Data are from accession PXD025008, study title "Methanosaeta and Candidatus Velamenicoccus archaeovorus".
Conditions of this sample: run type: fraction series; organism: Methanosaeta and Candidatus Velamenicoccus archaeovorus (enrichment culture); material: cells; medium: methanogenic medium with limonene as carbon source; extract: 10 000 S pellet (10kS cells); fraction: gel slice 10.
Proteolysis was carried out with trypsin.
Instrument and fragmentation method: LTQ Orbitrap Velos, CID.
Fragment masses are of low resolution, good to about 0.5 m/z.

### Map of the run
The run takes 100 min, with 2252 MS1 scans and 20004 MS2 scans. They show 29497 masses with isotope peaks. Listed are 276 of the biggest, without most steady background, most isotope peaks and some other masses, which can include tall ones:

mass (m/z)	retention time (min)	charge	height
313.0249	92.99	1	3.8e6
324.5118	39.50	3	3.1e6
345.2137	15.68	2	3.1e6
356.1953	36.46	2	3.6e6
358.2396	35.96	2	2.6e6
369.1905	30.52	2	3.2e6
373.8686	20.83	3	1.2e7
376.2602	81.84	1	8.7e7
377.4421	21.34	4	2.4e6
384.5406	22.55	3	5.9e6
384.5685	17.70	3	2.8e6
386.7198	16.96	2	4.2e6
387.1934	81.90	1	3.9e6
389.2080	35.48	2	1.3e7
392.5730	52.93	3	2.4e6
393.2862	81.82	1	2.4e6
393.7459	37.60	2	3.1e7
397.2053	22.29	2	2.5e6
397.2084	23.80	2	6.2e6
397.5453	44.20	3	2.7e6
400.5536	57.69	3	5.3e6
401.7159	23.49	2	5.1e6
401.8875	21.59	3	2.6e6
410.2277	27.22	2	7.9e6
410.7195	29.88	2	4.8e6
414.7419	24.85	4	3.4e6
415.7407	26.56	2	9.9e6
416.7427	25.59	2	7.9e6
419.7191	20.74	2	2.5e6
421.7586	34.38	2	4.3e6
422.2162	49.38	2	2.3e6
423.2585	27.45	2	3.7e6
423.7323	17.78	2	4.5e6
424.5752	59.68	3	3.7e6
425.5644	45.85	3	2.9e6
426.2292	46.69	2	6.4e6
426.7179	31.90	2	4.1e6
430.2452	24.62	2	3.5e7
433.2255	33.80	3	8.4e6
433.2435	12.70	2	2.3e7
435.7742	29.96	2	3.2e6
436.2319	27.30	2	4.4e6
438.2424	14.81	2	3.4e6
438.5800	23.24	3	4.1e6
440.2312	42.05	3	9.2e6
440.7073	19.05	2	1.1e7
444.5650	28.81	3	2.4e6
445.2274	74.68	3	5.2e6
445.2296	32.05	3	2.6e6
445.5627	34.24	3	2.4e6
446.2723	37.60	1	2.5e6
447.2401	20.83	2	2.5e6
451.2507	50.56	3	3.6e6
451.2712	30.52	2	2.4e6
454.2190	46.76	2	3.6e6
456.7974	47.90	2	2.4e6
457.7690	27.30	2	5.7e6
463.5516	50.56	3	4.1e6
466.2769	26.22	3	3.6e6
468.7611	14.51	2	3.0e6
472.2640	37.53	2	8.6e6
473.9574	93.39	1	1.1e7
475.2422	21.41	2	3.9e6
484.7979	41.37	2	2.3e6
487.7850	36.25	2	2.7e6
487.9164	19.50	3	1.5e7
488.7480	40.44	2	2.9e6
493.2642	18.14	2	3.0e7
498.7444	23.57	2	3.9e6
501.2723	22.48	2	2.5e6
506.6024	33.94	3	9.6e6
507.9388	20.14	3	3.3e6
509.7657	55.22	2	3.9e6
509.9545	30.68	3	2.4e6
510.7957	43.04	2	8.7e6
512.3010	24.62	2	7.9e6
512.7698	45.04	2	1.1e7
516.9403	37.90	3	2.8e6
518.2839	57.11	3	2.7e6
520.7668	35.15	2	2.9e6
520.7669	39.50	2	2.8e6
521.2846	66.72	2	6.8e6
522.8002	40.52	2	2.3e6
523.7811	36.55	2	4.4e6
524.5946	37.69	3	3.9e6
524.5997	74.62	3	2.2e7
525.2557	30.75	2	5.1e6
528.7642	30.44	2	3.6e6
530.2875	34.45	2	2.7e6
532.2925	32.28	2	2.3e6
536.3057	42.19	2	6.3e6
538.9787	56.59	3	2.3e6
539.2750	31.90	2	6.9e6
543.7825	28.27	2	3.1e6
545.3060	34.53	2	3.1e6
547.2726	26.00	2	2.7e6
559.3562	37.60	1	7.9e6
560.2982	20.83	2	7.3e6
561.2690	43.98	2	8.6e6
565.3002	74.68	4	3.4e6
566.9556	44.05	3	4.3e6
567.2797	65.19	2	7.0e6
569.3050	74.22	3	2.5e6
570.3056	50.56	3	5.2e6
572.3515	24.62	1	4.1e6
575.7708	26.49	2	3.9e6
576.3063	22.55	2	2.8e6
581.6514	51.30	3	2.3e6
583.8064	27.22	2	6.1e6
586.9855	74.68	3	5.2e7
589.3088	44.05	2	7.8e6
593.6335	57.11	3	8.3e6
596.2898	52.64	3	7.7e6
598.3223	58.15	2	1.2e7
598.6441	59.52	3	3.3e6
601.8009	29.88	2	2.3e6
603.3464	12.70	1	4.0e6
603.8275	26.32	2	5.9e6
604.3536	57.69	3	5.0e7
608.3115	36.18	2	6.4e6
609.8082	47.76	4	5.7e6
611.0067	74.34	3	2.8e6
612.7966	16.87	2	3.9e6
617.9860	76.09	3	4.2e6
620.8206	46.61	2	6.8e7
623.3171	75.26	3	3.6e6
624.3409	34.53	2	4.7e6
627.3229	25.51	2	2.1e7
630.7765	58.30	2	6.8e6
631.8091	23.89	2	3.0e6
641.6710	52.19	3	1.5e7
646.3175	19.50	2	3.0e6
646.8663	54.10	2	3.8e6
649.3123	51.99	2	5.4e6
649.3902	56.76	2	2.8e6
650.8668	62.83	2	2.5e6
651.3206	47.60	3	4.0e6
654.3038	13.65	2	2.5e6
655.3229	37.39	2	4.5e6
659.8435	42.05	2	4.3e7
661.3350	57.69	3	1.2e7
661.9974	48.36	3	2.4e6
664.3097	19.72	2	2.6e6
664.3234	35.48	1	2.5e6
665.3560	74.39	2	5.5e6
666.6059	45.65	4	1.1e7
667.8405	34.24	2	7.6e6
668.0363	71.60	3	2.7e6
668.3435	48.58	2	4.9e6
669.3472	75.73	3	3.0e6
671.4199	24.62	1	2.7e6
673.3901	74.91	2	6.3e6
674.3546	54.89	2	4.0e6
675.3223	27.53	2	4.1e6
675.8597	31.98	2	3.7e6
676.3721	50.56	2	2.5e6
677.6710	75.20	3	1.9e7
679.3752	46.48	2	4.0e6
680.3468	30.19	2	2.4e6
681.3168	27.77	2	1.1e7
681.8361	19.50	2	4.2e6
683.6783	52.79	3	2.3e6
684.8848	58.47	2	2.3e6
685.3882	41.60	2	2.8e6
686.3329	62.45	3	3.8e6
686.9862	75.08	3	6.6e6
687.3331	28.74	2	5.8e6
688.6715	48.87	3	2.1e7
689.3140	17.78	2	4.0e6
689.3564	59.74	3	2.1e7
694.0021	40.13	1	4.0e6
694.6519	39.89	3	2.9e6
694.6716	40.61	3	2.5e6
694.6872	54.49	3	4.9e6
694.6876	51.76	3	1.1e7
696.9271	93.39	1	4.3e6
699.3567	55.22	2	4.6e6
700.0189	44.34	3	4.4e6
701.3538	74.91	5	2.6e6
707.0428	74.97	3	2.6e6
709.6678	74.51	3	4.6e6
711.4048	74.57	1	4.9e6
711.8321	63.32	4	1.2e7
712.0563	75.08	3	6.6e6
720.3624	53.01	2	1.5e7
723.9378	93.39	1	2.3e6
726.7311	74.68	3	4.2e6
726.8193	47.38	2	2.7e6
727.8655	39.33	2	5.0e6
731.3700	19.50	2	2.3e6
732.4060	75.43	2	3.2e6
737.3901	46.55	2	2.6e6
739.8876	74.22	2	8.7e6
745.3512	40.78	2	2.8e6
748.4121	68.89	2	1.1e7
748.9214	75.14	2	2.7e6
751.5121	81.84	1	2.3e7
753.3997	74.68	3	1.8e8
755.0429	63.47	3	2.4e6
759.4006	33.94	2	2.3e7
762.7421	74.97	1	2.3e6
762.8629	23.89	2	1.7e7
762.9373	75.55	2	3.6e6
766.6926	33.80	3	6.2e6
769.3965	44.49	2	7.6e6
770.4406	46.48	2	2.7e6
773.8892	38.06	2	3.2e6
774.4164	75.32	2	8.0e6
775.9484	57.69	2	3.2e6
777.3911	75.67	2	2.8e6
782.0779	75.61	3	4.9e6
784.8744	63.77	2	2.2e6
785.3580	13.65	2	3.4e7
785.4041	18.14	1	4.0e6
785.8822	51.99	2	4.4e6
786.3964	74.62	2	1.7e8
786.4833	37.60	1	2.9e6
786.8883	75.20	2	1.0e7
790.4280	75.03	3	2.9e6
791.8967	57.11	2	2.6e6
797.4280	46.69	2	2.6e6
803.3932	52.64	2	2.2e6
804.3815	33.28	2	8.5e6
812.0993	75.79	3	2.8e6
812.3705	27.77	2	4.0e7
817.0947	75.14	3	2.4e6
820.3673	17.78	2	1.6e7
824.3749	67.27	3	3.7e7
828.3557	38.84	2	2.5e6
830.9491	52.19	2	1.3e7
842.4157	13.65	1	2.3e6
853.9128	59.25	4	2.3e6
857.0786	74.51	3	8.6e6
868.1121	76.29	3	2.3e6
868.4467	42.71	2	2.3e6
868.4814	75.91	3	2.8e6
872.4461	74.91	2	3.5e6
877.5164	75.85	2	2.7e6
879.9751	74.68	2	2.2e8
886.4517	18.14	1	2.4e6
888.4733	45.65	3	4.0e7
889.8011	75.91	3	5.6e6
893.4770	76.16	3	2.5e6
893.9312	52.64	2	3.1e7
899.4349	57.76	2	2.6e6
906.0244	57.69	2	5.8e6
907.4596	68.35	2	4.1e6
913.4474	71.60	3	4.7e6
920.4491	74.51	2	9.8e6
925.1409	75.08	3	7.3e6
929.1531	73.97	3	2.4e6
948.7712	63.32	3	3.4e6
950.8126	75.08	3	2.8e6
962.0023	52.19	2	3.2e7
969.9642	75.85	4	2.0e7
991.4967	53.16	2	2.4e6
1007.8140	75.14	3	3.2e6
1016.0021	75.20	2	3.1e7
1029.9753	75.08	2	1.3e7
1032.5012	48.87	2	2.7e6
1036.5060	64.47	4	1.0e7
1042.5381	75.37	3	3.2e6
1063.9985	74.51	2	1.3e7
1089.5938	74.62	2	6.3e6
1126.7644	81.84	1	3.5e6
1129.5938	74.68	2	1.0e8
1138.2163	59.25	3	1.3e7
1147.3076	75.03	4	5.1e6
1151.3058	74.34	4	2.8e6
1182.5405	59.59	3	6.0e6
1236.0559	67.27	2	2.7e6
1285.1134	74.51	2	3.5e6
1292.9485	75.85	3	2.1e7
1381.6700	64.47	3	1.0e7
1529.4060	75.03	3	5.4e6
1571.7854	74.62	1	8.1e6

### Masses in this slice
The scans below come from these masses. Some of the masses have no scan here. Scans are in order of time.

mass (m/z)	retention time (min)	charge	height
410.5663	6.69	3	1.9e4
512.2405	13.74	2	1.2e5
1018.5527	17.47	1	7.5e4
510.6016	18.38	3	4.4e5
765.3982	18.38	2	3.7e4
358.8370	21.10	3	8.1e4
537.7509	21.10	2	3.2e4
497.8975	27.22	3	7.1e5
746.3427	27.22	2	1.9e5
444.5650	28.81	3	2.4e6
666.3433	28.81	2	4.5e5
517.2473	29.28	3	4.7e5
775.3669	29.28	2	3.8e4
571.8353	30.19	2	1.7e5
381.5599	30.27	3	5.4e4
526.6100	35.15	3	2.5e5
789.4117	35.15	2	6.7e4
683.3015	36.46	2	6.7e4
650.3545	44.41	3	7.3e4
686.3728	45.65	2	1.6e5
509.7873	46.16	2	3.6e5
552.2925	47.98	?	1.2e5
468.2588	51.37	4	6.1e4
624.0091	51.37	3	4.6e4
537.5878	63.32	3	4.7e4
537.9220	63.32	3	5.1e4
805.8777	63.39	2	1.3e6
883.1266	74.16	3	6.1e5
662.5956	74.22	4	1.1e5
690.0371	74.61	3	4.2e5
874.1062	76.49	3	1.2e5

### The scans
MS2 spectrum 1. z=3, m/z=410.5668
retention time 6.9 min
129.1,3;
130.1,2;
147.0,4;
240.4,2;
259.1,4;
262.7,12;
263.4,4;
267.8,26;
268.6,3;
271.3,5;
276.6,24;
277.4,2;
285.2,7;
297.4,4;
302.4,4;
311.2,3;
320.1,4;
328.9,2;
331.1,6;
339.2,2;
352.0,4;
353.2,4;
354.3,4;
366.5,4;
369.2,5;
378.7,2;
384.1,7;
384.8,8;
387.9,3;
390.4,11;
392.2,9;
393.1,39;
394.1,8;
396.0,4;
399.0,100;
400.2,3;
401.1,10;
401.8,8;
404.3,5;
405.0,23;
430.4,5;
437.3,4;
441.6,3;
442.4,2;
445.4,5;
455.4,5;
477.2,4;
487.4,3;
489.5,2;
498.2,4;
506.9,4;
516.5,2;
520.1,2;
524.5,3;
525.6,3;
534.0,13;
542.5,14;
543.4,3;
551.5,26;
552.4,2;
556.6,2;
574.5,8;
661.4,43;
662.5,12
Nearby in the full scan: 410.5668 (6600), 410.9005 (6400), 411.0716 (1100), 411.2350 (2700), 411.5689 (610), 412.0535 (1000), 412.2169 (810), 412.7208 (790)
Assignments: 445.4 (y_4), 574.5 (y_5 +E), 661.4 (y_6 +S), 551.5 (y_10^2), 393.1 (b_7^2), 262.7 (b_7^3), 542.5 (b_10^2 or y_10-H2O^2), 405.0 (p-H2O^3), 662.5 (y_6 isotope)
Suggested sequence: KKNPTSENIAK
How sure: 0.99
Alternative assignments: n/a

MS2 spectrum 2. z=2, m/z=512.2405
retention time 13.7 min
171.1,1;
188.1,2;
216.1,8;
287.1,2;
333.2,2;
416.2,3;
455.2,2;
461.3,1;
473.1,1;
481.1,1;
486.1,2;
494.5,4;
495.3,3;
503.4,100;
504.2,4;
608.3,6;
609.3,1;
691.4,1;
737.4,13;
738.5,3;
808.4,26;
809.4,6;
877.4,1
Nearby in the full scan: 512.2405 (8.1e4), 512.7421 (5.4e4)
Assignments: 333.2 (y_3 +GEK), 608.3 (y_5 +FQ), 737.4 (y_6 +E), 808.4 (y_7 +A), 216.1 (b_2 +NT), 416.2 (b_4 +AE), 691.4 (b_6 +FQ), 877.4 (b_8 +GE), 188.1 (a_2), 503.4 (p-H2O^2), 609.3 (y_5 isotope), 738.5 (y_6 isotope), 809.4 (y_7 isotope)
Suggested sequence: NTAEFQGEK
How sure: 0.99
Alternative assignments: n/a

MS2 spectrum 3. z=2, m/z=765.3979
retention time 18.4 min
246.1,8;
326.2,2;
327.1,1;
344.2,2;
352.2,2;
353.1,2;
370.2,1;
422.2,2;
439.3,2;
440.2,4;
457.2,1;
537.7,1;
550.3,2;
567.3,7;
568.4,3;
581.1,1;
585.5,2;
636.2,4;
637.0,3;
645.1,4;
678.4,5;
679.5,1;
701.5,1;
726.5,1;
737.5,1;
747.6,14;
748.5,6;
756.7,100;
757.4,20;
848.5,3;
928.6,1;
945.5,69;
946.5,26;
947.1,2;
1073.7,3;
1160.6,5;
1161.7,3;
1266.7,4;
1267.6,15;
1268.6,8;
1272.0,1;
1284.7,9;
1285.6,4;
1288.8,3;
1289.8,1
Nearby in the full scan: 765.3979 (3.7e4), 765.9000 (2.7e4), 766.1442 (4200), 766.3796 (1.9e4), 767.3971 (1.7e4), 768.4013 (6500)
Assignments: 678.4 (y_6), 848.5 (y_8 +GL), 945.5 (y_9 +P), 1073.7 (y_10 +K), 1160.6 (y_11 +S), 1288.8 (y_12 +Q), 645.1 (y_12^2), 370.2 (b_3 +QIQ), 457.2 (b_4 +S), 1284.7 (b_12), 352.2 (b_3-H2O), 353.1 (b_3-NH3), 439.3 (b_4-H2O), 440.2 (b_4-NH3), 567.3 (b_5-H2O), 1266.7 (b_12-H2O), 1267.6 (b_12-NH3), 756.7 (p-H2O^2), 679.5 (y_6 isotope), 946.5 (y_9 isotope), 1161.7 (y_11 isotope), 1268.6 (b_12-NH3 isotope), 1285.6 (b_12 isotope), 1289.8 (y_12 isotope)
Suggested sequence: QIQSKPGLSTEDAR
How sure: 0.99
Alternative assignments: n/a

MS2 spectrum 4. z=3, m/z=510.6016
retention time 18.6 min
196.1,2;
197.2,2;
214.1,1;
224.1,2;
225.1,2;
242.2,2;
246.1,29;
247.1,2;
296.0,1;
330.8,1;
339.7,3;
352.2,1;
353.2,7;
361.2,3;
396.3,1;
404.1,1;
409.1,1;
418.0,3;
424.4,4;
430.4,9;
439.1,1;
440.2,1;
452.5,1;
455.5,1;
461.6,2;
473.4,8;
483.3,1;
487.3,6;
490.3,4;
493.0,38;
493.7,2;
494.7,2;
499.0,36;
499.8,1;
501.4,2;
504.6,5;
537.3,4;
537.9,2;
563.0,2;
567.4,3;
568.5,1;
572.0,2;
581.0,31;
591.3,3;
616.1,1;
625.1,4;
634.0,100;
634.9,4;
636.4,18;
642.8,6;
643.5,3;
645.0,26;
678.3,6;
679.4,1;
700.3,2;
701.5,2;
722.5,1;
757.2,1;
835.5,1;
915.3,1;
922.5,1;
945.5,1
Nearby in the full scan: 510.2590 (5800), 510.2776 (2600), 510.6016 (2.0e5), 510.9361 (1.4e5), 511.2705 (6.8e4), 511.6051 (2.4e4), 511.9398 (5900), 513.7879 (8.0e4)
Assignments: 246.1 (y_2 +AR), 361.2 (y_3 +D), 490.3 (y_4 +E), 591.3 (y_5 +T), 339.7 (y_6^2 +S), 473.4 (y_9^2 +PGL), 537.3 (y_10^2 +K), 581.0 (y_11^2 +S), 645.0 (y_12^2 +Q), 430.4 (y_12^3), 642.8 (b_12^2), 353.2 (b_3-NH3), 567.4 (b_5-H2O), 634.0 (b_12-H2O^2), 504.6 (p-H2O^3), 568.5 (b_5-H2O isotope)
Suggested sequence: QIQSKPGLSTEDAR
How sure: 0.99
Alternative assignments: n/a

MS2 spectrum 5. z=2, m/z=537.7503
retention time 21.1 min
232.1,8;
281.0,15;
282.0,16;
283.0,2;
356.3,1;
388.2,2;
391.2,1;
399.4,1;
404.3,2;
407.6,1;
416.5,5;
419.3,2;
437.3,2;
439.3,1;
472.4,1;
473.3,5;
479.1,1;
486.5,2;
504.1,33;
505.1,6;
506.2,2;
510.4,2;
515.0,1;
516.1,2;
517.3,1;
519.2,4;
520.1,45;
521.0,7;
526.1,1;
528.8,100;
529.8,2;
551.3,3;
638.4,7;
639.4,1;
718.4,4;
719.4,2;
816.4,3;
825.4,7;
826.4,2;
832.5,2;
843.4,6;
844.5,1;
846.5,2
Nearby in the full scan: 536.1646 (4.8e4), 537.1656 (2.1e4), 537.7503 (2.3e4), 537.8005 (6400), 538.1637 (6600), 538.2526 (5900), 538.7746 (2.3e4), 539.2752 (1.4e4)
Assignments: 232.1 (y_2 +GR), 551.3 (y_5 +FGD), 638.4 (y_6 +S), 388.2 (y_7^2 +H), 473.3 (y_9^2 +LG), 437.3 (b_4), 843.4 (b_8), 282.0 (b_3-H2O), 825.4 (b_8-H2O), 528.8 (p-H2O^2), 639.4 (y_6 isotope), 826.4 (b_8-H2O isotope), 844.5 (b_8 isotope)
Suggested sequence: ELGHSFGDGR
How sure: 0.95
Alternative assignments: n/a

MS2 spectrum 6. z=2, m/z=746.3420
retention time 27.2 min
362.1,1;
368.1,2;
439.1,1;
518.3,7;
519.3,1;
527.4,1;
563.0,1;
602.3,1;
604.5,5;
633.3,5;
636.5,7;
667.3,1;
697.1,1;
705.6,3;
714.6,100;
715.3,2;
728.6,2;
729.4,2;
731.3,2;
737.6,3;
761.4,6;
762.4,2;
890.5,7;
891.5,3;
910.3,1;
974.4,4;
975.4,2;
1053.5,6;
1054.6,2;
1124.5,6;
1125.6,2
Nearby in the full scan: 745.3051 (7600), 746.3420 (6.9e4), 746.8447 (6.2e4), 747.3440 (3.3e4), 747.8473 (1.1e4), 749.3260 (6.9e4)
Assignments: 518.3 (y_4), 633.3 (y_5 +D), 761.4 (y_6 +K), 890.5 (y_7 +E), 1053.5 (y_8 +Y), 1124.5 (y_9 +A), 636.5 (y_10^2 +M(+15.99)), 368.1 (b_3 +GYM(+15.99)), 602.3 (b_5 +AY), 731.3 (b_6 +E), 974.4 (b_8 +KD), 737.6 (p-H2O^2), 519.3 (y_4 isotope), 762.4 (y_6 isotope), 891.5 (y_7 isotope), 975.4 (b_8 isotope), 1054.6 (y_8 isotope), 1125.6 (y_9 isotope)
Suggested sequence: GYM(+15.99)AYEKDTLER
How sure: 0.99
Alternative assignments: n/a

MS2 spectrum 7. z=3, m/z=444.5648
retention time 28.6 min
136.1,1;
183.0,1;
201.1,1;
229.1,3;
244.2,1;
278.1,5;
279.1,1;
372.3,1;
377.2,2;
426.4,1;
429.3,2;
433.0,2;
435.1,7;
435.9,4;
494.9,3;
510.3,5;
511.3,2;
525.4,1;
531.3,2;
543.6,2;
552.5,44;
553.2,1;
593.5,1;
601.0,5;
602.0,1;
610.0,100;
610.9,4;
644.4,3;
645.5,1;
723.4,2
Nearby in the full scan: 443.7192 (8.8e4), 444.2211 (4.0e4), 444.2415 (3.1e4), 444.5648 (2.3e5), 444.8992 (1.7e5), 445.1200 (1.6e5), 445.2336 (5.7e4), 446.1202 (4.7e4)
Assignments: 494.9 (y_8^2), 552.5 (y_9^2 +D), 610.0 (y_10^2 +D), 229.1 (b_2 +ID)
Suggested sequence: IDDNTRIEIDK
How sure: 0.90
Alternative assignments: n/a

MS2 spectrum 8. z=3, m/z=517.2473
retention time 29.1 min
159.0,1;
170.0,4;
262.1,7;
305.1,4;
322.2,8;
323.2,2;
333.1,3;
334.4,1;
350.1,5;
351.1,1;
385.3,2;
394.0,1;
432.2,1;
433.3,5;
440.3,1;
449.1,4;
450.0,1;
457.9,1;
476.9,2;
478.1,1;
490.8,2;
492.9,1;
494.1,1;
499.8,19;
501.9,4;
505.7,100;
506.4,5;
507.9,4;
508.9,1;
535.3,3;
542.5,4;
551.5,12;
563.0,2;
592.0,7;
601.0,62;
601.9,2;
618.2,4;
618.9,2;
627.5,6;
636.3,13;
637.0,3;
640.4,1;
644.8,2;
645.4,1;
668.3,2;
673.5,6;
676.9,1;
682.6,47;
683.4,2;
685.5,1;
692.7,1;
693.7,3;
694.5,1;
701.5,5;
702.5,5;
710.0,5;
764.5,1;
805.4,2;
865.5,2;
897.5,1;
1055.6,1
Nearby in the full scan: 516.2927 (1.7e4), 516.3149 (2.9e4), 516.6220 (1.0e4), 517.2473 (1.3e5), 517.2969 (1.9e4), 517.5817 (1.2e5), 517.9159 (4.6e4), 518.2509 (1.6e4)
Assignments: 262.1 (y_2 +DK), 535.3 (y_5 +GSE), 636.3 (y_6 +T), 433.3 (y_8^2 +TQ), 501.9 (y_9^2 +H), 551.5 (y_10^2 +V), 601.0 (y_11^2 +V), 682.6 (y_12^2 +Y), 350.1 (b_2 +WY), 449.1 (b_3 +V), 702.5 (b_12^2), 322.2 (a_2), 351.1 (b_2 isotope), 450.0 (b_3 isotope)
Suggested sequence: WYVVHTQTGSEDK
How sure: 0.99
Alternative assignments: n/a

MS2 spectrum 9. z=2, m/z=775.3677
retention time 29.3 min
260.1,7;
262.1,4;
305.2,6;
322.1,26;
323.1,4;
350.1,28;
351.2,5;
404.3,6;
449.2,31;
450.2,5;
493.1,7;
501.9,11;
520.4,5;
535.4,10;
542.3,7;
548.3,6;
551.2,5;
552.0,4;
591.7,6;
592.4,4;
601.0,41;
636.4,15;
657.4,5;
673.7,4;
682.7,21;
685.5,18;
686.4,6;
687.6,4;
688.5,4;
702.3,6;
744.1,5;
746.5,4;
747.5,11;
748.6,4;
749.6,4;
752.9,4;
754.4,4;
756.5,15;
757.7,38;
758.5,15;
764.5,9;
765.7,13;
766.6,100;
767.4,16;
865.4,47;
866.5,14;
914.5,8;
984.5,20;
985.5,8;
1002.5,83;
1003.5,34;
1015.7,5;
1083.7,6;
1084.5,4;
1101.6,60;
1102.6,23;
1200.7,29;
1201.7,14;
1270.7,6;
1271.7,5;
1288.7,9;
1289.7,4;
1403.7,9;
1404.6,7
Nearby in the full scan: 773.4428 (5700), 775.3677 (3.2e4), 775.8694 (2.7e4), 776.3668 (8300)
The same neutral mass as scan 8, in a different charge state and at about the same time. The peaks in common include scan 8's b_3, y_2, y_5, y_6, y_9^2, y_10^2, y_11^2 and y_12^2.
Assignments: 262.1 (y_2 +DK), 535.4 (y_5 +GSE), 636.4 (y_6 +T), 764.5 (y_7 +Q), 865.4 (y_8 +T), 1002.5 (y_9 +H), 501.9 (y_9^2), 1101.6 (y_10 +V), 551.2 (y_10^2), 1200.7 (y_11 +V), 601.0 (y_11^2), 682.7 (y_12^2 +Y), 350.1 (b_2 +WY), 449.2 (b_3 +V), 548.3 (b_4 +V), 685.5 (b_5 +H), 914.5 (b_7 +TQ), 1288.7 (b_11), 1403.7 (b_12 +D), 746.5 (y_7-H2O), 747.5 (y_7-NH3), 984.5 (y_9-H2O), 1083.7 (y_10-H2O), 1270.7 (b_11-H2O), 322.1 (a_2), 520.4 (a_4), 657.4 (a_5), 766.6 (p-H2O^2), 351.2 (b_2 isotope), 450.2 (b_3 isotope), 686.4 (b_5 isotope), 748.6 (y_7-NH3 isotope), 866.5 (y_8 isotope), 985.5 (y_9-H2O isotope), 1003.5 (y_9 isotope), 1102.6 (y_10 isotope), 1201.7 (y_11 isotope), 1289.7 (b_11 isotope), 1404.6 (b_12 isotope)
Suggested sequence: WYVVHTQTGSEDK
How sure: 0.99
Alternative assignments: n/a

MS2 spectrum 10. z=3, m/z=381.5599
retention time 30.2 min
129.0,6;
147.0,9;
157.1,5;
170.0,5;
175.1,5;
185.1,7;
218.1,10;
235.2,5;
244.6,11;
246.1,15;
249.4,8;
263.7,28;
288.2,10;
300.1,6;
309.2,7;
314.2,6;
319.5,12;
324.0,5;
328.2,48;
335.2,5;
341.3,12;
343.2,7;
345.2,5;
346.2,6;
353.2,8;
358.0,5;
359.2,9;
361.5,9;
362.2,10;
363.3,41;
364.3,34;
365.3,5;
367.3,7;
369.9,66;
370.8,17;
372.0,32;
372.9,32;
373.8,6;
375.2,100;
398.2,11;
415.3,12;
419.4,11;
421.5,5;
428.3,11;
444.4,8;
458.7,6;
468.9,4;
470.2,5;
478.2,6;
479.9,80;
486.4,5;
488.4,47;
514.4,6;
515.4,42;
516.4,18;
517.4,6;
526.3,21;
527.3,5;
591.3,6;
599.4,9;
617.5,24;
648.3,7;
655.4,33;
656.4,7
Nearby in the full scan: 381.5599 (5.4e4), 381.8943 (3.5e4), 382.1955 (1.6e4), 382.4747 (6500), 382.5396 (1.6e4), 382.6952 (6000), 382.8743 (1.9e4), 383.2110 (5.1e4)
Assignments: 175.1 (y_1 +R), 288.2 (y_2 +L), 375.2 (y_3 +S), 488.4 (y_4 +L), 617.5 (y_5 +E), 309.2 (y_5^2), 341.3 (b_3 +RAL), 398.2 (b_4 +G), 526.3 (b_5 +Q), 263.7 (b_5^2), 655.4 (b_6 +E), 328.2 (b_6^2), 428.3 (b_8^2 +LS), 419.4 (b_8-H2O^2), 527.3 (b_5 isotope), 656.4 (b_6 isotope)
Suggested sequence: RALGQELSLR
How sure: 0.99
Alternative assignments: n/a

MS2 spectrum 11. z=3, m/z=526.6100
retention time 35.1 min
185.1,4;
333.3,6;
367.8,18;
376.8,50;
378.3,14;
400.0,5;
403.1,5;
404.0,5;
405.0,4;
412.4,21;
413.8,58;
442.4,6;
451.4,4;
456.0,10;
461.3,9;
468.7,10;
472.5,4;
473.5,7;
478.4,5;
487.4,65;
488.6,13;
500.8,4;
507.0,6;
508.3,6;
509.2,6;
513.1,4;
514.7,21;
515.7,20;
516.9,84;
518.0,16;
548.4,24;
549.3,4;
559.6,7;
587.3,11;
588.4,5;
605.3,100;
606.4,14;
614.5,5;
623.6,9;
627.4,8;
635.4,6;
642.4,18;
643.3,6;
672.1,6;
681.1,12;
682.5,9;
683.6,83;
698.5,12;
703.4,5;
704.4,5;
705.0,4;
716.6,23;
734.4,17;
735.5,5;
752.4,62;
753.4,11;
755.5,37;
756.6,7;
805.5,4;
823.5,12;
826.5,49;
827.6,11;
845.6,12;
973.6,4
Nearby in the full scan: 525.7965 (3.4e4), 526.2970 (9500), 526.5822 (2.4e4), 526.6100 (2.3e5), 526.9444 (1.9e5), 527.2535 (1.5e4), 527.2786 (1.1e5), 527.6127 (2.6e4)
Assignments: 333.3 (y_3 +DAK), 461.3 (y_4 +Q), 548.4 (y_5 +S), 605.3 (y_6 +G), 752.4 (y_7 +F), 376.8 (y_7^2), 823.5 (y_8 +A), 412.4 (y_8^2), 468.7 (y_9^2 +I), 442.4 (b_4), 642.4 (b_6 +AE), 755.5 (b_7 +I), 378.3 (b_7^2), 826.5 (b_8 +A), 413.8 (b_8^2), 973.6 (b_9 +F), 487.4 (b_9^2), 559.6 (b_11^2 +GS), 623.6 (b_12^2 +Q), 681.1 (b_13^2 +D), 587.3 (y_6-H2O), 734.4 (y_7-H2O), 367.8 (y_7-H2O^2), 716.6 (b_14^2 or y_14-H2O^2), 549.3 (y_5 isotope), 588.4 (y_6-H2O isotope), 606.4 (y_6 isotope), 643.3 (b_6 isotope), 735.5 (y_7-H2O isotope), 753.4 (y_7 isotope), 756.6 (b_7 isotope), 827.6 (b_8 isotope)
Suggested sequence: KIAEAEIAFGSQDAK
How sure: 0.99
Alternative assignments: n/a

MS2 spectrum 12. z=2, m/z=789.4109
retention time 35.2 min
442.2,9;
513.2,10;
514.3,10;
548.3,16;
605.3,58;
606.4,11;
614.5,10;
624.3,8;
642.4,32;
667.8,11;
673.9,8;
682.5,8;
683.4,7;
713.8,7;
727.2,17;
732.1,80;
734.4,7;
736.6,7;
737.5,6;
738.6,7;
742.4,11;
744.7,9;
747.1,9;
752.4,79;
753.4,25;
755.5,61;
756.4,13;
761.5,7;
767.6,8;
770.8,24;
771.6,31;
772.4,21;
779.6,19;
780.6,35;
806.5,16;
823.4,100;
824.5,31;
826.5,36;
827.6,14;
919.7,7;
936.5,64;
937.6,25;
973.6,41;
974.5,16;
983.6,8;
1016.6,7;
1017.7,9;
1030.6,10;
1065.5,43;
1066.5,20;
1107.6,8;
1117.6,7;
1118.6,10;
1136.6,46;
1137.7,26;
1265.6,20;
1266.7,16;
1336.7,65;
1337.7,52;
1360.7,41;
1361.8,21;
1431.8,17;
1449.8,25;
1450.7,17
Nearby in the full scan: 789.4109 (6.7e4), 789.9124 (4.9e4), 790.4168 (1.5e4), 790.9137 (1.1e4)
The same neutral mass as scan 11, at another charge and at about the same time. Recurring here: scan 11's b_6, b_7, b_8, b_9, y_5, y_6, y_7 and y_8.
Assignments: 548.3 (y_5), 605.3 (y_6 +G), 752.4 (y_7 +F), 823.4 (y_8 +A), 936.5 (y_9 +I), 1065.5 (y_10 +E), 1136.6 (y_11 +A), 1265.6 (y_12 +E), 1336.7 (y_13 +A), 1449.8 (y_14 +I), 442.2 (b_4), 513.2 (b_5 +A), 642.4 (b_6 +E), 755.5 (b_7 +I), 826.5 (b_8 +A), 973.6 (b_9 +F), 1030.6 (b_10 +G), 1117.6 (b_11 +S), 1360.7 (b_13 +QD), 1431.8 (b_14 +A), 734.4 (y_7-H2O), 806.5 (y_8-NH3), 1118.6 (y_11-H2O), 624.3 (b_6-H2O), 738.6 (b_7-NH3), 780.6 (p-H2O^2), 606.4 (y_6 isotope), 753.4 (y_7 isotope), 756.4 (b_7 isotope), 824.5 (y_8 isotope), 827.6 (b_8 isotope), 937.6 (y_9 isotope), 974.5 (b_9 isotope), 1066.5 (y_10 isotope), 1137.7 (y_11 isotope), 1266.7 (y_12 isotope), 1337.7 (y_13 isotope), 1361.8 (b_13 isotope), 1450.7 (y_14 isotope)
Suggested sequence: KIAEAEIAFGSQDAK
How sure: 0.99
Alternative assignments: n/a

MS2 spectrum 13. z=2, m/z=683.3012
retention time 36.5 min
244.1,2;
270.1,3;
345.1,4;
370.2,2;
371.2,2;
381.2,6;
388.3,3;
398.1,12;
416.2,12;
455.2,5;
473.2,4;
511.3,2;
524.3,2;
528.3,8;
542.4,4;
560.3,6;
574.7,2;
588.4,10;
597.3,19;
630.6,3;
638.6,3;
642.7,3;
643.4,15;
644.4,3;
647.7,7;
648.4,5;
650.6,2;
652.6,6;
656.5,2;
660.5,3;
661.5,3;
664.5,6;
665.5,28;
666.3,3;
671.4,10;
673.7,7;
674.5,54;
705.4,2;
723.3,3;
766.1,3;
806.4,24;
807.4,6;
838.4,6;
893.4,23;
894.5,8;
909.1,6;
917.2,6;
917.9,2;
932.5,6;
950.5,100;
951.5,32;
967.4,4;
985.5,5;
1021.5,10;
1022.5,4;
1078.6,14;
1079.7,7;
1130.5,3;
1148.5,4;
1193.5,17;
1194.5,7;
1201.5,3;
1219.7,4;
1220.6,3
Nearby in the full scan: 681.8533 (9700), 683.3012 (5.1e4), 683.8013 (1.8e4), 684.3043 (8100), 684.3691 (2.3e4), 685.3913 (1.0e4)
Assignments: 381.2 (y_3 +YAK), 528.3 (y_4 +F), 643.4 (y_5 +D), 806.4 (y_6 +Y), 893.4 (y_7 +S), 950.5 (y_8 +G), 1021.5 (y_9 +A), 1078.6 (y_10 +G), 1193.5 (y_11 +D), 597.3 (y_11^2), 345.1 (b_4), 416.2 (b_5 +A), 473.2 (b_6 +G), 560.3 (b_7 +S), 723.3 (b_8 +Y), 838.4 (b_9 +D), 985.5 (b_10 +F), 1148.5 (b_11 +Y), 932.5 (y_8-H2O), 588.4 (y_11-H2O^2), 270.1 (b_3-H2O), 398.1 (b_5-H2O), 455.2 (b_6-H2O), 705.4 (b_8-H2O), 967.4 (b_10-H2O), 1130.5 (b_11-H2O), 1201.5 (b_12-H2O), 388.3 (a_5), 674.5 (p-H2O^2), 644.4 (y_5 isotope), 807.4 (y_6 isotope), 894.5 (y_7 isotope), 951.5 (y_8 isotope), 1022.5 (y_9 isotope), 1079.7 (y_10 isotope), 1194.5 (y_11 isotope)
Suggested sequence: ATDGAGSYDFYAK
How sure: 0.99
Alternative assignments: n/a

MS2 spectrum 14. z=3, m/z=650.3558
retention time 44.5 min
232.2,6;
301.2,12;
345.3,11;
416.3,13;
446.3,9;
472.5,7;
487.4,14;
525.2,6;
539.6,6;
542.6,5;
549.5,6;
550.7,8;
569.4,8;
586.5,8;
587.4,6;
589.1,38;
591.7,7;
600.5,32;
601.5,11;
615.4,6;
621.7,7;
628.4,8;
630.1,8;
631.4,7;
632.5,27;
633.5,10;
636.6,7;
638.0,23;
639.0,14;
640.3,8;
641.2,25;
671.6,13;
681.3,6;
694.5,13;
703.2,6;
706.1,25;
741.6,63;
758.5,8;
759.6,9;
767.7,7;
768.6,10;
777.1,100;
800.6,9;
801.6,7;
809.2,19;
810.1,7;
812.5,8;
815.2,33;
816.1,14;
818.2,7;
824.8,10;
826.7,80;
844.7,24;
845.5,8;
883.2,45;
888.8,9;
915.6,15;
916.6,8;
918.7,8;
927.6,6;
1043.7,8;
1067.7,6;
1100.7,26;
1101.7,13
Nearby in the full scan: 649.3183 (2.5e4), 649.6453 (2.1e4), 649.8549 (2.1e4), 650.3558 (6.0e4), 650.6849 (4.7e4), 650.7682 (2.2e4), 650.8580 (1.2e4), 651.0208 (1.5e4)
Assignments: 446.3 (y_4), 632.5 (y_6 +Q(+0.98)G), 591.7 (y_12^2), 706.1 (y_14^2 +NN), 741.6 (y_15^2 +A), 777.1 (y_16^2 +A), 826.7 (y_17^2 +V), 883.2 (y_18^2 +I), 589.1 (y_18^3), 918.7 (y_19^2 +A), 615.4 (y_6-NH3), 633.5 (y_6 isotope)
Suggested sequence: LAIVAANNGLGHGEQ(+0.98)GVSIK
How sure: 0.60
Alternative assignments: LAIVAANN(+0.98)GLGHGEQGVSIK, probability 0.30

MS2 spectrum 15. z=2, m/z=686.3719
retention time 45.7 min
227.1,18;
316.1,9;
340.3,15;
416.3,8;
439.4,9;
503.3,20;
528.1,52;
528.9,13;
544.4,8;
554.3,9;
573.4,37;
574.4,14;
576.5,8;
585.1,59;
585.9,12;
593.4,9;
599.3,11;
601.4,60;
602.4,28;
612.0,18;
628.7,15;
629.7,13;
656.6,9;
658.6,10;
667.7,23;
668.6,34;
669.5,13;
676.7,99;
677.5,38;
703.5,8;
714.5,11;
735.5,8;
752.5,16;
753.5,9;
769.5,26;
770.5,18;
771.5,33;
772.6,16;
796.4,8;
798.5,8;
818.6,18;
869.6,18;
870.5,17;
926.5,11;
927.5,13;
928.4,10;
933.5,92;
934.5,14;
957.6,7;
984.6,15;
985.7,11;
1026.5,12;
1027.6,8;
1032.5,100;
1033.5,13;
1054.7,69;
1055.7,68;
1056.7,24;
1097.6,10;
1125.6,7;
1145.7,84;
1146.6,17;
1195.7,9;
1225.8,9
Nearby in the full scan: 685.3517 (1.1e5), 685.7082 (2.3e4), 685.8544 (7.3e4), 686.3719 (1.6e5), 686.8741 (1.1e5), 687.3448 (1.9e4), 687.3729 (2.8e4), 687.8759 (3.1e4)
Assignments: 503.3 (y_4), 574.4 (y_5 +A), 703.5 (y_6 +E), 818.6 (y_7 +D), 933.5 (y_8 +D), 1032.5 (y_9 +V), 1145.7 (y_10 +I), 573.4 (y_10^2), 227.1 (b_2 +IL), 340.3 (b_3 +I), 439.4 (b_4 +V), 554.3 (b_5 +D), 798.5 (b_7 +DE), 869.6 (b_8 +A), 984.6 (b_9 +D), 1097.6 (b_10 +I), 1225.8 (b_11 +Q), 934.5 (y_8 isotope), 985.7 (b_9 isotope), 1033.5 (y_9 isotope), 1146.6 (y_10 isotope)
Suggested sequence: ILIVDDEADIQK
How sure: 0.99
Alternative assignments: n/a

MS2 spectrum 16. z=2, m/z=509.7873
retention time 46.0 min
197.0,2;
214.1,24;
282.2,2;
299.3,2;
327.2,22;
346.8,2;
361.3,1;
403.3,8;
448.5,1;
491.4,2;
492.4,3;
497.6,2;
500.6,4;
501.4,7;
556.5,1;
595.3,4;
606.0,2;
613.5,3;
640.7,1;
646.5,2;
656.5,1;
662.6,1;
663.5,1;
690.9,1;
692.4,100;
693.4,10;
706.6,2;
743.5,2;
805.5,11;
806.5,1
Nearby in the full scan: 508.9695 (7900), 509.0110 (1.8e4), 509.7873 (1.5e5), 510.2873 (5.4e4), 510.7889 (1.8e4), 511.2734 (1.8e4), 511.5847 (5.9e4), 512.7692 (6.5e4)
Assignments: 595.3 (y_5), 692.4 (y_6 +P), 346.8 (y_6^2), 805.5 (y_7 +I), 403.3 (y_7^2), 214.1 (b_2 +VN), 327.2 (b_3 +I), 491.4 (y_4-NH3), 197.0 (b_2-NH3), 299.3 (a_3), 693.4 (y_6 isotope), 806.5 (y_7 isotope)
Suggested sequence: VNIPSFSVR
How sure: 0.99
Alternative assignments: n/a

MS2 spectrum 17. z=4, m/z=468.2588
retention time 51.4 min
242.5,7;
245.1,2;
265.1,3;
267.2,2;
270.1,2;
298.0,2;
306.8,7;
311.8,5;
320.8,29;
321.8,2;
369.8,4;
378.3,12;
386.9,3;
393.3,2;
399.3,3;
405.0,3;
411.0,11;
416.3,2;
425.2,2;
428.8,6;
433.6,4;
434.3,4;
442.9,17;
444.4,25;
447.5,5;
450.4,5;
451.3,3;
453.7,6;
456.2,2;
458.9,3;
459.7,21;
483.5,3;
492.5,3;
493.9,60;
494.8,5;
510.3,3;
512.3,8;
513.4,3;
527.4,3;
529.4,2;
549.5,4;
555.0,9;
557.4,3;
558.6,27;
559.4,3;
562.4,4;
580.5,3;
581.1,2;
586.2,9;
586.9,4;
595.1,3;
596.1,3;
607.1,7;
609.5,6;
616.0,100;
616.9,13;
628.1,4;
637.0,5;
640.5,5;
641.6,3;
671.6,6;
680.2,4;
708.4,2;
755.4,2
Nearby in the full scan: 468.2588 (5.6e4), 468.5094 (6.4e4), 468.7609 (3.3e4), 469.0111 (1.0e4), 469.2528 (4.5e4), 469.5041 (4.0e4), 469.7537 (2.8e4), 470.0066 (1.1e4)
Assignments: 416.3 (y_3 +QIR), 444.4 (y_7^2), 493.9 (y_8^2 +V), 558.6 (y_9^2 +E), 616.0 (y_10^2 +D), 411.0 (y_10^3), 512.3 (b_4), 640.5 (b_5 +Q), 320.8 (b_5^2), 378.3 (b_6^2 +D), 442.9 (b_7^2 +E), 513.4 (b_4 isotope), 641.6 (b_5 isotope)
Suggested sequence: IRELQDEVDRLSQIR
How sure: 0.99
Alternative assignments: n/a

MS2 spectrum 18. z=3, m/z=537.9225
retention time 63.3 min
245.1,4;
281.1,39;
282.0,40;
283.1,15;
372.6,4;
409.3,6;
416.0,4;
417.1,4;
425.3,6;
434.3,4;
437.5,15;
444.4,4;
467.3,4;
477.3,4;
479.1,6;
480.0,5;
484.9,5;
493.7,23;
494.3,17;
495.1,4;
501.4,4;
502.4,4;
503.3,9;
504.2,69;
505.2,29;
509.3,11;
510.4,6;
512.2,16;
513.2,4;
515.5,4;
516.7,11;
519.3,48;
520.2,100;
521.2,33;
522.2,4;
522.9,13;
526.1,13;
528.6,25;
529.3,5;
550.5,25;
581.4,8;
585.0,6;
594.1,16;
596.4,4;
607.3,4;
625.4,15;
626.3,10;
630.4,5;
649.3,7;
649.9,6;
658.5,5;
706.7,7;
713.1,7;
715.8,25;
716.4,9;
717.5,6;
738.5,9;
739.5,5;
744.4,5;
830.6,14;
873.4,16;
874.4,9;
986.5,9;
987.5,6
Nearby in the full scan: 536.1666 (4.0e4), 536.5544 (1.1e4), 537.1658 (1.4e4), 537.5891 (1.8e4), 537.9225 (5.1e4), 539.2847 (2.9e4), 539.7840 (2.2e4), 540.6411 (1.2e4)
Assignments: 512.2 (y_4), 625.4 (y_5 +L), 738.5 (y_6 +I), 434.3 (b_4), 581.4 (b_5 +F), 744.4 (b_6 +Y), 873.4 (b_7 +E), 437.5 (b_7^2), 986.5 (b_8 +I), 493.7 (b_8^2), 550.5 (b_9^2 +L), 594.1 (b_10^2 +S), 658.5 (b_11^2 +E), 715.8 (b_12^2 +N), 607.3 (y_5-H2O), 513.2 (y_4 isotope), 739.5 (y_6 isotope), 874.4 (b_7 isotope), 987.5 (b_8 isotope)
Suggested sequence: HPQAFYEILSENY selected as M+1
How sure: 0.99
Alternative assignments: n/a

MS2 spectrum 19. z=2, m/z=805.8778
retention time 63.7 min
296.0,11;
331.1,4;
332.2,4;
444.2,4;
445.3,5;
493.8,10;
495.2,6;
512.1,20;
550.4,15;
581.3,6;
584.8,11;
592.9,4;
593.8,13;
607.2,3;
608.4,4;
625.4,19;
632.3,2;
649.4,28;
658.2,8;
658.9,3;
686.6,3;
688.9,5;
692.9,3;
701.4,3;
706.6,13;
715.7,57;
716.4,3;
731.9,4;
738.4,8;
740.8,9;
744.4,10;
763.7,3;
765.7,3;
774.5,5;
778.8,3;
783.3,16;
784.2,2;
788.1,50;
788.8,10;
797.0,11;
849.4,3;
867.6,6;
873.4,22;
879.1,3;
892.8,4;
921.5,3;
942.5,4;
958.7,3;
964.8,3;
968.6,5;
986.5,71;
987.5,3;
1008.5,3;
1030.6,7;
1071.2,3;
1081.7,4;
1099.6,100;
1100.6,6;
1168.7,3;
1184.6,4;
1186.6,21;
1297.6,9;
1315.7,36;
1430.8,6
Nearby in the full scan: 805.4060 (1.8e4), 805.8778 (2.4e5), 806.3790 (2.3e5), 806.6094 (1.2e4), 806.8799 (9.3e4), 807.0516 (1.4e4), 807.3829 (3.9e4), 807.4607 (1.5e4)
Assignments: 296.0 (y_2 +NY), 512.1 (y_4 +SE), 625.4 (y_5 +L), 738.4 (y_6 +I), 867.6 (y_7 +E), 1030.6 (y_8 +Y), 581.3 (b_5), 744.4 (b_6 +Y), 873.4 (b_7 +E), 986.5 (b_8 +I), 493.8 (b_8^2), 1099.6 (b_9 +L), 550.4 (b_9^2), 1186.6 (b_10 +S), 593.8 (b_10^2), 1315.7 (b_11 +E), 715.7 (b_12^2 +N), 495.2 (y_4-NH3), 607.2 (y_5-H2O), 608.4 (y_5-NH3), 849.4 (y_7-H2O), 968.6 (b_8-H2O), 1081.7 (b_9-H2O), 1168.7 (b_10-H2O), 584.8 (b_10-H2O^2), 1297.6 (b_11-H2O), 649.4 (b_11-H2O^2), 716.4 (a_6), 797.0 (p-H2O^2), 987.5 (b_8 isotope), 1100.6 (b_9 isotope)
Suggested sequence: HPQAFYEILSENY
How sure: 0.99
Alternative assignments: n/a

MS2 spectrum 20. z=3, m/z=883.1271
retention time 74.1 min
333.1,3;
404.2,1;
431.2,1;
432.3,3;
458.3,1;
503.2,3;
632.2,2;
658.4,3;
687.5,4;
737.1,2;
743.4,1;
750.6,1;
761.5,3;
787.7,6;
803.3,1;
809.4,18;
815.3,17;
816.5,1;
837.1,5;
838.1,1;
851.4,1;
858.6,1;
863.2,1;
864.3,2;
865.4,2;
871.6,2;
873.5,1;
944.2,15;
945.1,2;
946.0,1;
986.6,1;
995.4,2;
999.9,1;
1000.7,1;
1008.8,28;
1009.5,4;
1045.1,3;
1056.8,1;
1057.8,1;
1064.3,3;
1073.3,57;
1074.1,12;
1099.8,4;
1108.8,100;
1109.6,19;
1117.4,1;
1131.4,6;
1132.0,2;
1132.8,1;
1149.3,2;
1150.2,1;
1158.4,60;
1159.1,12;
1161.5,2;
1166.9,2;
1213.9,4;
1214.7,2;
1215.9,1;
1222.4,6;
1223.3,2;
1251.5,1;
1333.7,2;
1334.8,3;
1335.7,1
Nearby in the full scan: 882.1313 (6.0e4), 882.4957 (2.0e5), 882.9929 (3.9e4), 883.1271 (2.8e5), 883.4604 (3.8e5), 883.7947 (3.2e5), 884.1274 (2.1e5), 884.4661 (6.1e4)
Assignments: 658.4 (y_8), 687.5 (y_14^2), 787.7 (y_16^2 +TV), 837.1 (y_17^2 +V), 944.2 (y_19^2 +DV), 1008.8 (y_20^2 +E), 1073.3 (y_21^2 +E), 1108.8 (y_22^2 +A), 1158.4 (y_23^2 +V), 1222.4 (y_24^2 +Q), 333.1 (b_3 +GFQ), 432.3 (b_4 +V), 503.2 (b_5 +A), 632.2 (b_6 +E), 761.5 (b_7 +E), 1099.8 (y_22-H2O^2), 809.4 (y_24-H2O^3), 815.3 (y_24^3 or b_15-H2O^2)
Suggested sequence: GFQVAEEDVVTVMLEDKVGAAAAVAK
How sure: 0.99
Alternative assignments: n/a

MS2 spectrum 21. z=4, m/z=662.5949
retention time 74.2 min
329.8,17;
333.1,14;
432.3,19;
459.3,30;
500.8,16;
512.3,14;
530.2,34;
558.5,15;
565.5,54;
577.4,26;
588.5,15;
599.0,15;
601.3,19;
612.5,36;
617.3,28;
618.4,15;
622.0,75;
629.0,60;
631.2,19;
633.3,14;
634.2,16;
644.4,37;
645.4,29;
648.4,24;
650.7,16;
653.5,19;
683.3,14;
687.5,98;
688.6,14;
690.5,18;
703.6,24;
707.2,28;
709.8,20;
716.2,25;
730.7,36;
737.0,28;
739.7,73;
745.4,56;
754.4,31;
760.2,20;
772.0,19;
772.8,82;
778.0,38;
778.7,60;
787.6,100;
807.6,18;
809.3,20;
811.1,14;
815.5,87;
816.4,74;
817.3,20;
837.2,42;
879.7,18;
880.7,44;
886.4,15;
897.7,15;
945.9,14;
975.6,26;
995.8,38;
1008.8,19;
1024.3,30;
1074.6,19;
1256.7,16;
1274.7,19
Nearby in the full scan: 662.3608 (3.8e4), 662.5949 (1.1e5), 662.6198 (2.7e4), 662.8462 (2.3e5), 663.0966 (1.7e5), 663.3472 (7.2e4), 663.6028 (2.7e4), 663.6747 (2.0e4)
Same neutral mass as scan 20, in a different charge state and at about the same time. Shared peaks include that scan's b_3, b_4, y_14^2, y_16^2, y_17^2 and y_20^2.
Assignments: 459.3 (y_5), 530.2 (y_6 +A), 601.3 (y_7 +A), 329.8 (y_8^2 +G), 500.8 (y_11^2 +DKV), 565.5 (y_12^2 +E), 622.0 (y_13^2 +L), 687.5 (y_14^2 +M), 737.0 (y_15^2 +V), 787.6 (y_16^2 +T), 837.2 (y_17^2 +V), 558.5 (y_17^3), 886.4 (y_18^2 +V), 1008.8 (y_20^2 +ED), 739.7 (y_22^3 +AE), 772.8 (y_23^3 +V), 333.1 (b_3 +GFQ), 432.3 (b_4 +V), 975.6 (b_9), 1074.6 (b_10 +V), 1274.7 (b_12 +TV), 703.6 (b_13^2 +M), 760.2 (b_14^2 +L), 945.9 (b_17^2 +EDK), 995.8 (b_18^2 +V), 1024.3 (b_19^2 +G), 512.3 (y_6-H2O), 1256.7 (b_12-H2O), 815.5 (b_15-H2O^2 or y_24^3)
Suggested sequence: GFQVAEEDVVTVMLEDKVGAAAAVAK
How sure: 0.99
Alternative assignments: n/a

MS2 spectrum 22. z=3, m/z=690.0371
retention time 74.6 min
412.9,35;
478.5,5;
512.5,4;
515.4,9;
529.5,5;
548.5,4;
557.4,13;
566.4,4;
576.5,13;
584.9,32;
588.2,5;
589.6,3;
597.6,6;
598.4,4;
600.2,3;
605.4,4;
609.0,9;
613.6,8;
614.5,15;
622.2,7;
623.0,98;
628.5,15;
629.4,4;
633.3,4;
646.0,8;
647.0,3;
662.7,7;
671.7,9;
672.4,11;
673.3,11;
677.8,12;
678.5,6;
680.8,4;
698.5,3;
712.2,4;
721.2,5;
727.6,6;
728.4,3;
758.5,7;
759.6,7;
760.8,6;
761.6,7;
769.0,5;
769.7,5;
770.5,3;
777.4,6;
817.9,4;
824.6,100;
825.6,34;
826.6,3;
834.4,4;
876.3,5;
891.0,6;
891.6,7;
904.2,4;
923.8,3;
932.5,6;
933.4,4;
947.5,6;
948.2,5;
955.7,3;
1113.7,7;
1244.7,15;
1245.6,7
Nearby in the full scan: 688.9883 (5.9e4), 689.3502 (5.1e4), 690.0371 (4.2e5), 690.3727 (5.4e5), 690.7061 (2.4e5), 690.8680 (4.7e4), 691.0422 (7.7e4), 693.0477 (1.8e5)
Assignments: 515.4 (y_4), 628.5 (y_5 +L), 727.6 (y_6 +V), 824.6 (y_7 +P), 412.9 (y_7^2), 955.7 (y_8 +M), 478.5 (y_8^2), 512.5 (b_4), 698.5 (b_5 +W), 1113.7 (b_9), 557.4 (b_9^2), 1244.7 (b_10 +M), 623.0 (b_10^2), 671.7 (b_11^2 +P), 629.4 (y_5 isotope), 728.4 (y_6 isotope), 825.6 (y_7 isotope), 1245.6 (b_10 isotope)
Suggested sequence: LRIEWADDNMPVLNLIR
How sure: 0.99
Alternative assignments: n/a

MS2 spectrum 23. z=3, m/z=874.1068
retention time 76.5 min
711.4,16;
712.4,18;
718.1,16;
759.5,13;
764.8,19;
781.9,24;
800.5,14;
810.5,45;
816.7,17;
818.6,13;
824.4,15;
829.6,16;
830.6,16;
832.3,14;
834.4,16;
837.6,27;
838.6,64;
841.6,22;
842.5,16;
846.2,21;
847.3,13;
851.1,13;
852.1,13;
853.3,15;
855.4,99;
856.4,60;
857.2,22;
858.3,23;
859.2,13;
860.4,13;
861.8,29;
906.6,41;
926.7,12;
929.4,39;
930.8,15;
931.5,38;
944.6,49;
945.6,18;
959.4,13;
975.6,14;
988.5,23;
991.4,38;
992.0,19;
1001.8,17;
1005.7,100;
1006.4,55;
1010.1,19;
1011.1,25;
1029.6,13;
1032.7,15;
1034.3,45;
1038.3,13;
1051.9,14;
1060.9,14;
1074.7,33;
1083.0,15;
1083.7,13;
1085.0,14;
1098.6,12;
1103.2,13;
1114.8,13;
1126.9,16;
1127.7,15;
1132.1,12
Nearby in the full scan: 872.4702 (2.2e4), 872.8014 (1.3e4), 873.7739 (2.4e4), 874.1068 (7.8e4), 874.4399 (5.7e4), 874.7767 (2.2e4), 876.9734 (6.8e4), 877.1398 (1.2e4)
Assignments: nothing assigned
Suggested sequence: no peptide assigned

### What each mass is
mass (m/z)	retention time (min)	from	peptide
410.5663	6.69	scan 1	KKNPTSENIAK
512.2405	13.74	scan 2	NTAEFQGEK
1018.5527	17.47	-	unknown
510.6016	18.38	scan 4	QIQSKPGLSTEDAR
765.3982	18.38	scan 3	QIQSKPGLSTEDAR
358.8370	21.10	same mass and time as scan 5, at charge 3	ELGHSFGDGR
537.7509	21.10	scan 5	ELGHSFGDGR
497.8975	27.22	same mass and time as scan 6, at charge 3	GYM(+15.99)AYEKDTLER
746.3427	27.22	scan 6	GYM(+15.99)AYEKDTLER
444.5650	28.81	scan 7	IDDNTRIEIDK
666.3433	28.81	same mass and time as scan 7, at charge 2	IDDNTRIEIDK
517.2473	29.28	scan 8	WYVVHTQTGSEDK
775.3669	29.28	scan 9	WYVVHTQTGSEDK
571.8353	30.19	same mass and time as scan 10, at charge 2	RALGQELSLR
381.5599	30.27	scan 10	RALGQELSLR
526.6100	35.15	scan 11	KIAEAEIAFGSQDAK
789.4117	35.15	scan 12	KIAEAEIAFGSQDAK
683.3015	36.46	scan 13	ATDGAGSYDFYAK
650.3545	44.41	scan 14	LAIVAANNGLGHGEQ(+0.98)GVSIK (site uncertain)
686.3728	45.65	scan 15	ILIVDDEADIQK
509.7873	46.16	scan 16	VNIPSFSVR
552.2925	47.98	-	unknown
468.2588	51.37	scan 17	IRELQDEVDRLSQIR
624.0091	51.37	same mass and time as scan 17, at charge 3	IRELQDEVDRLSQIR
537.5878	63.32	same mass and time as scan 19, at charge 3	HPQAFYEILSENY
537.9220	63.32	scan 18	HPQAFYEILSENY selected as M+1
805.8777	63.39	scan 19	HPQAFYEILSENY
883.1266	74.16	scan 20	GFQVAEEDVVTVMLEDKVGAAAAVAK
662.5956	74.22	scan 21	GFQVAEEDVVTVMLEDKVGAAAAVAK
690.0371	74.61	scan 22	LRIEWADDNMPVLNLIR
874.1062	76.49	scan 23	unknown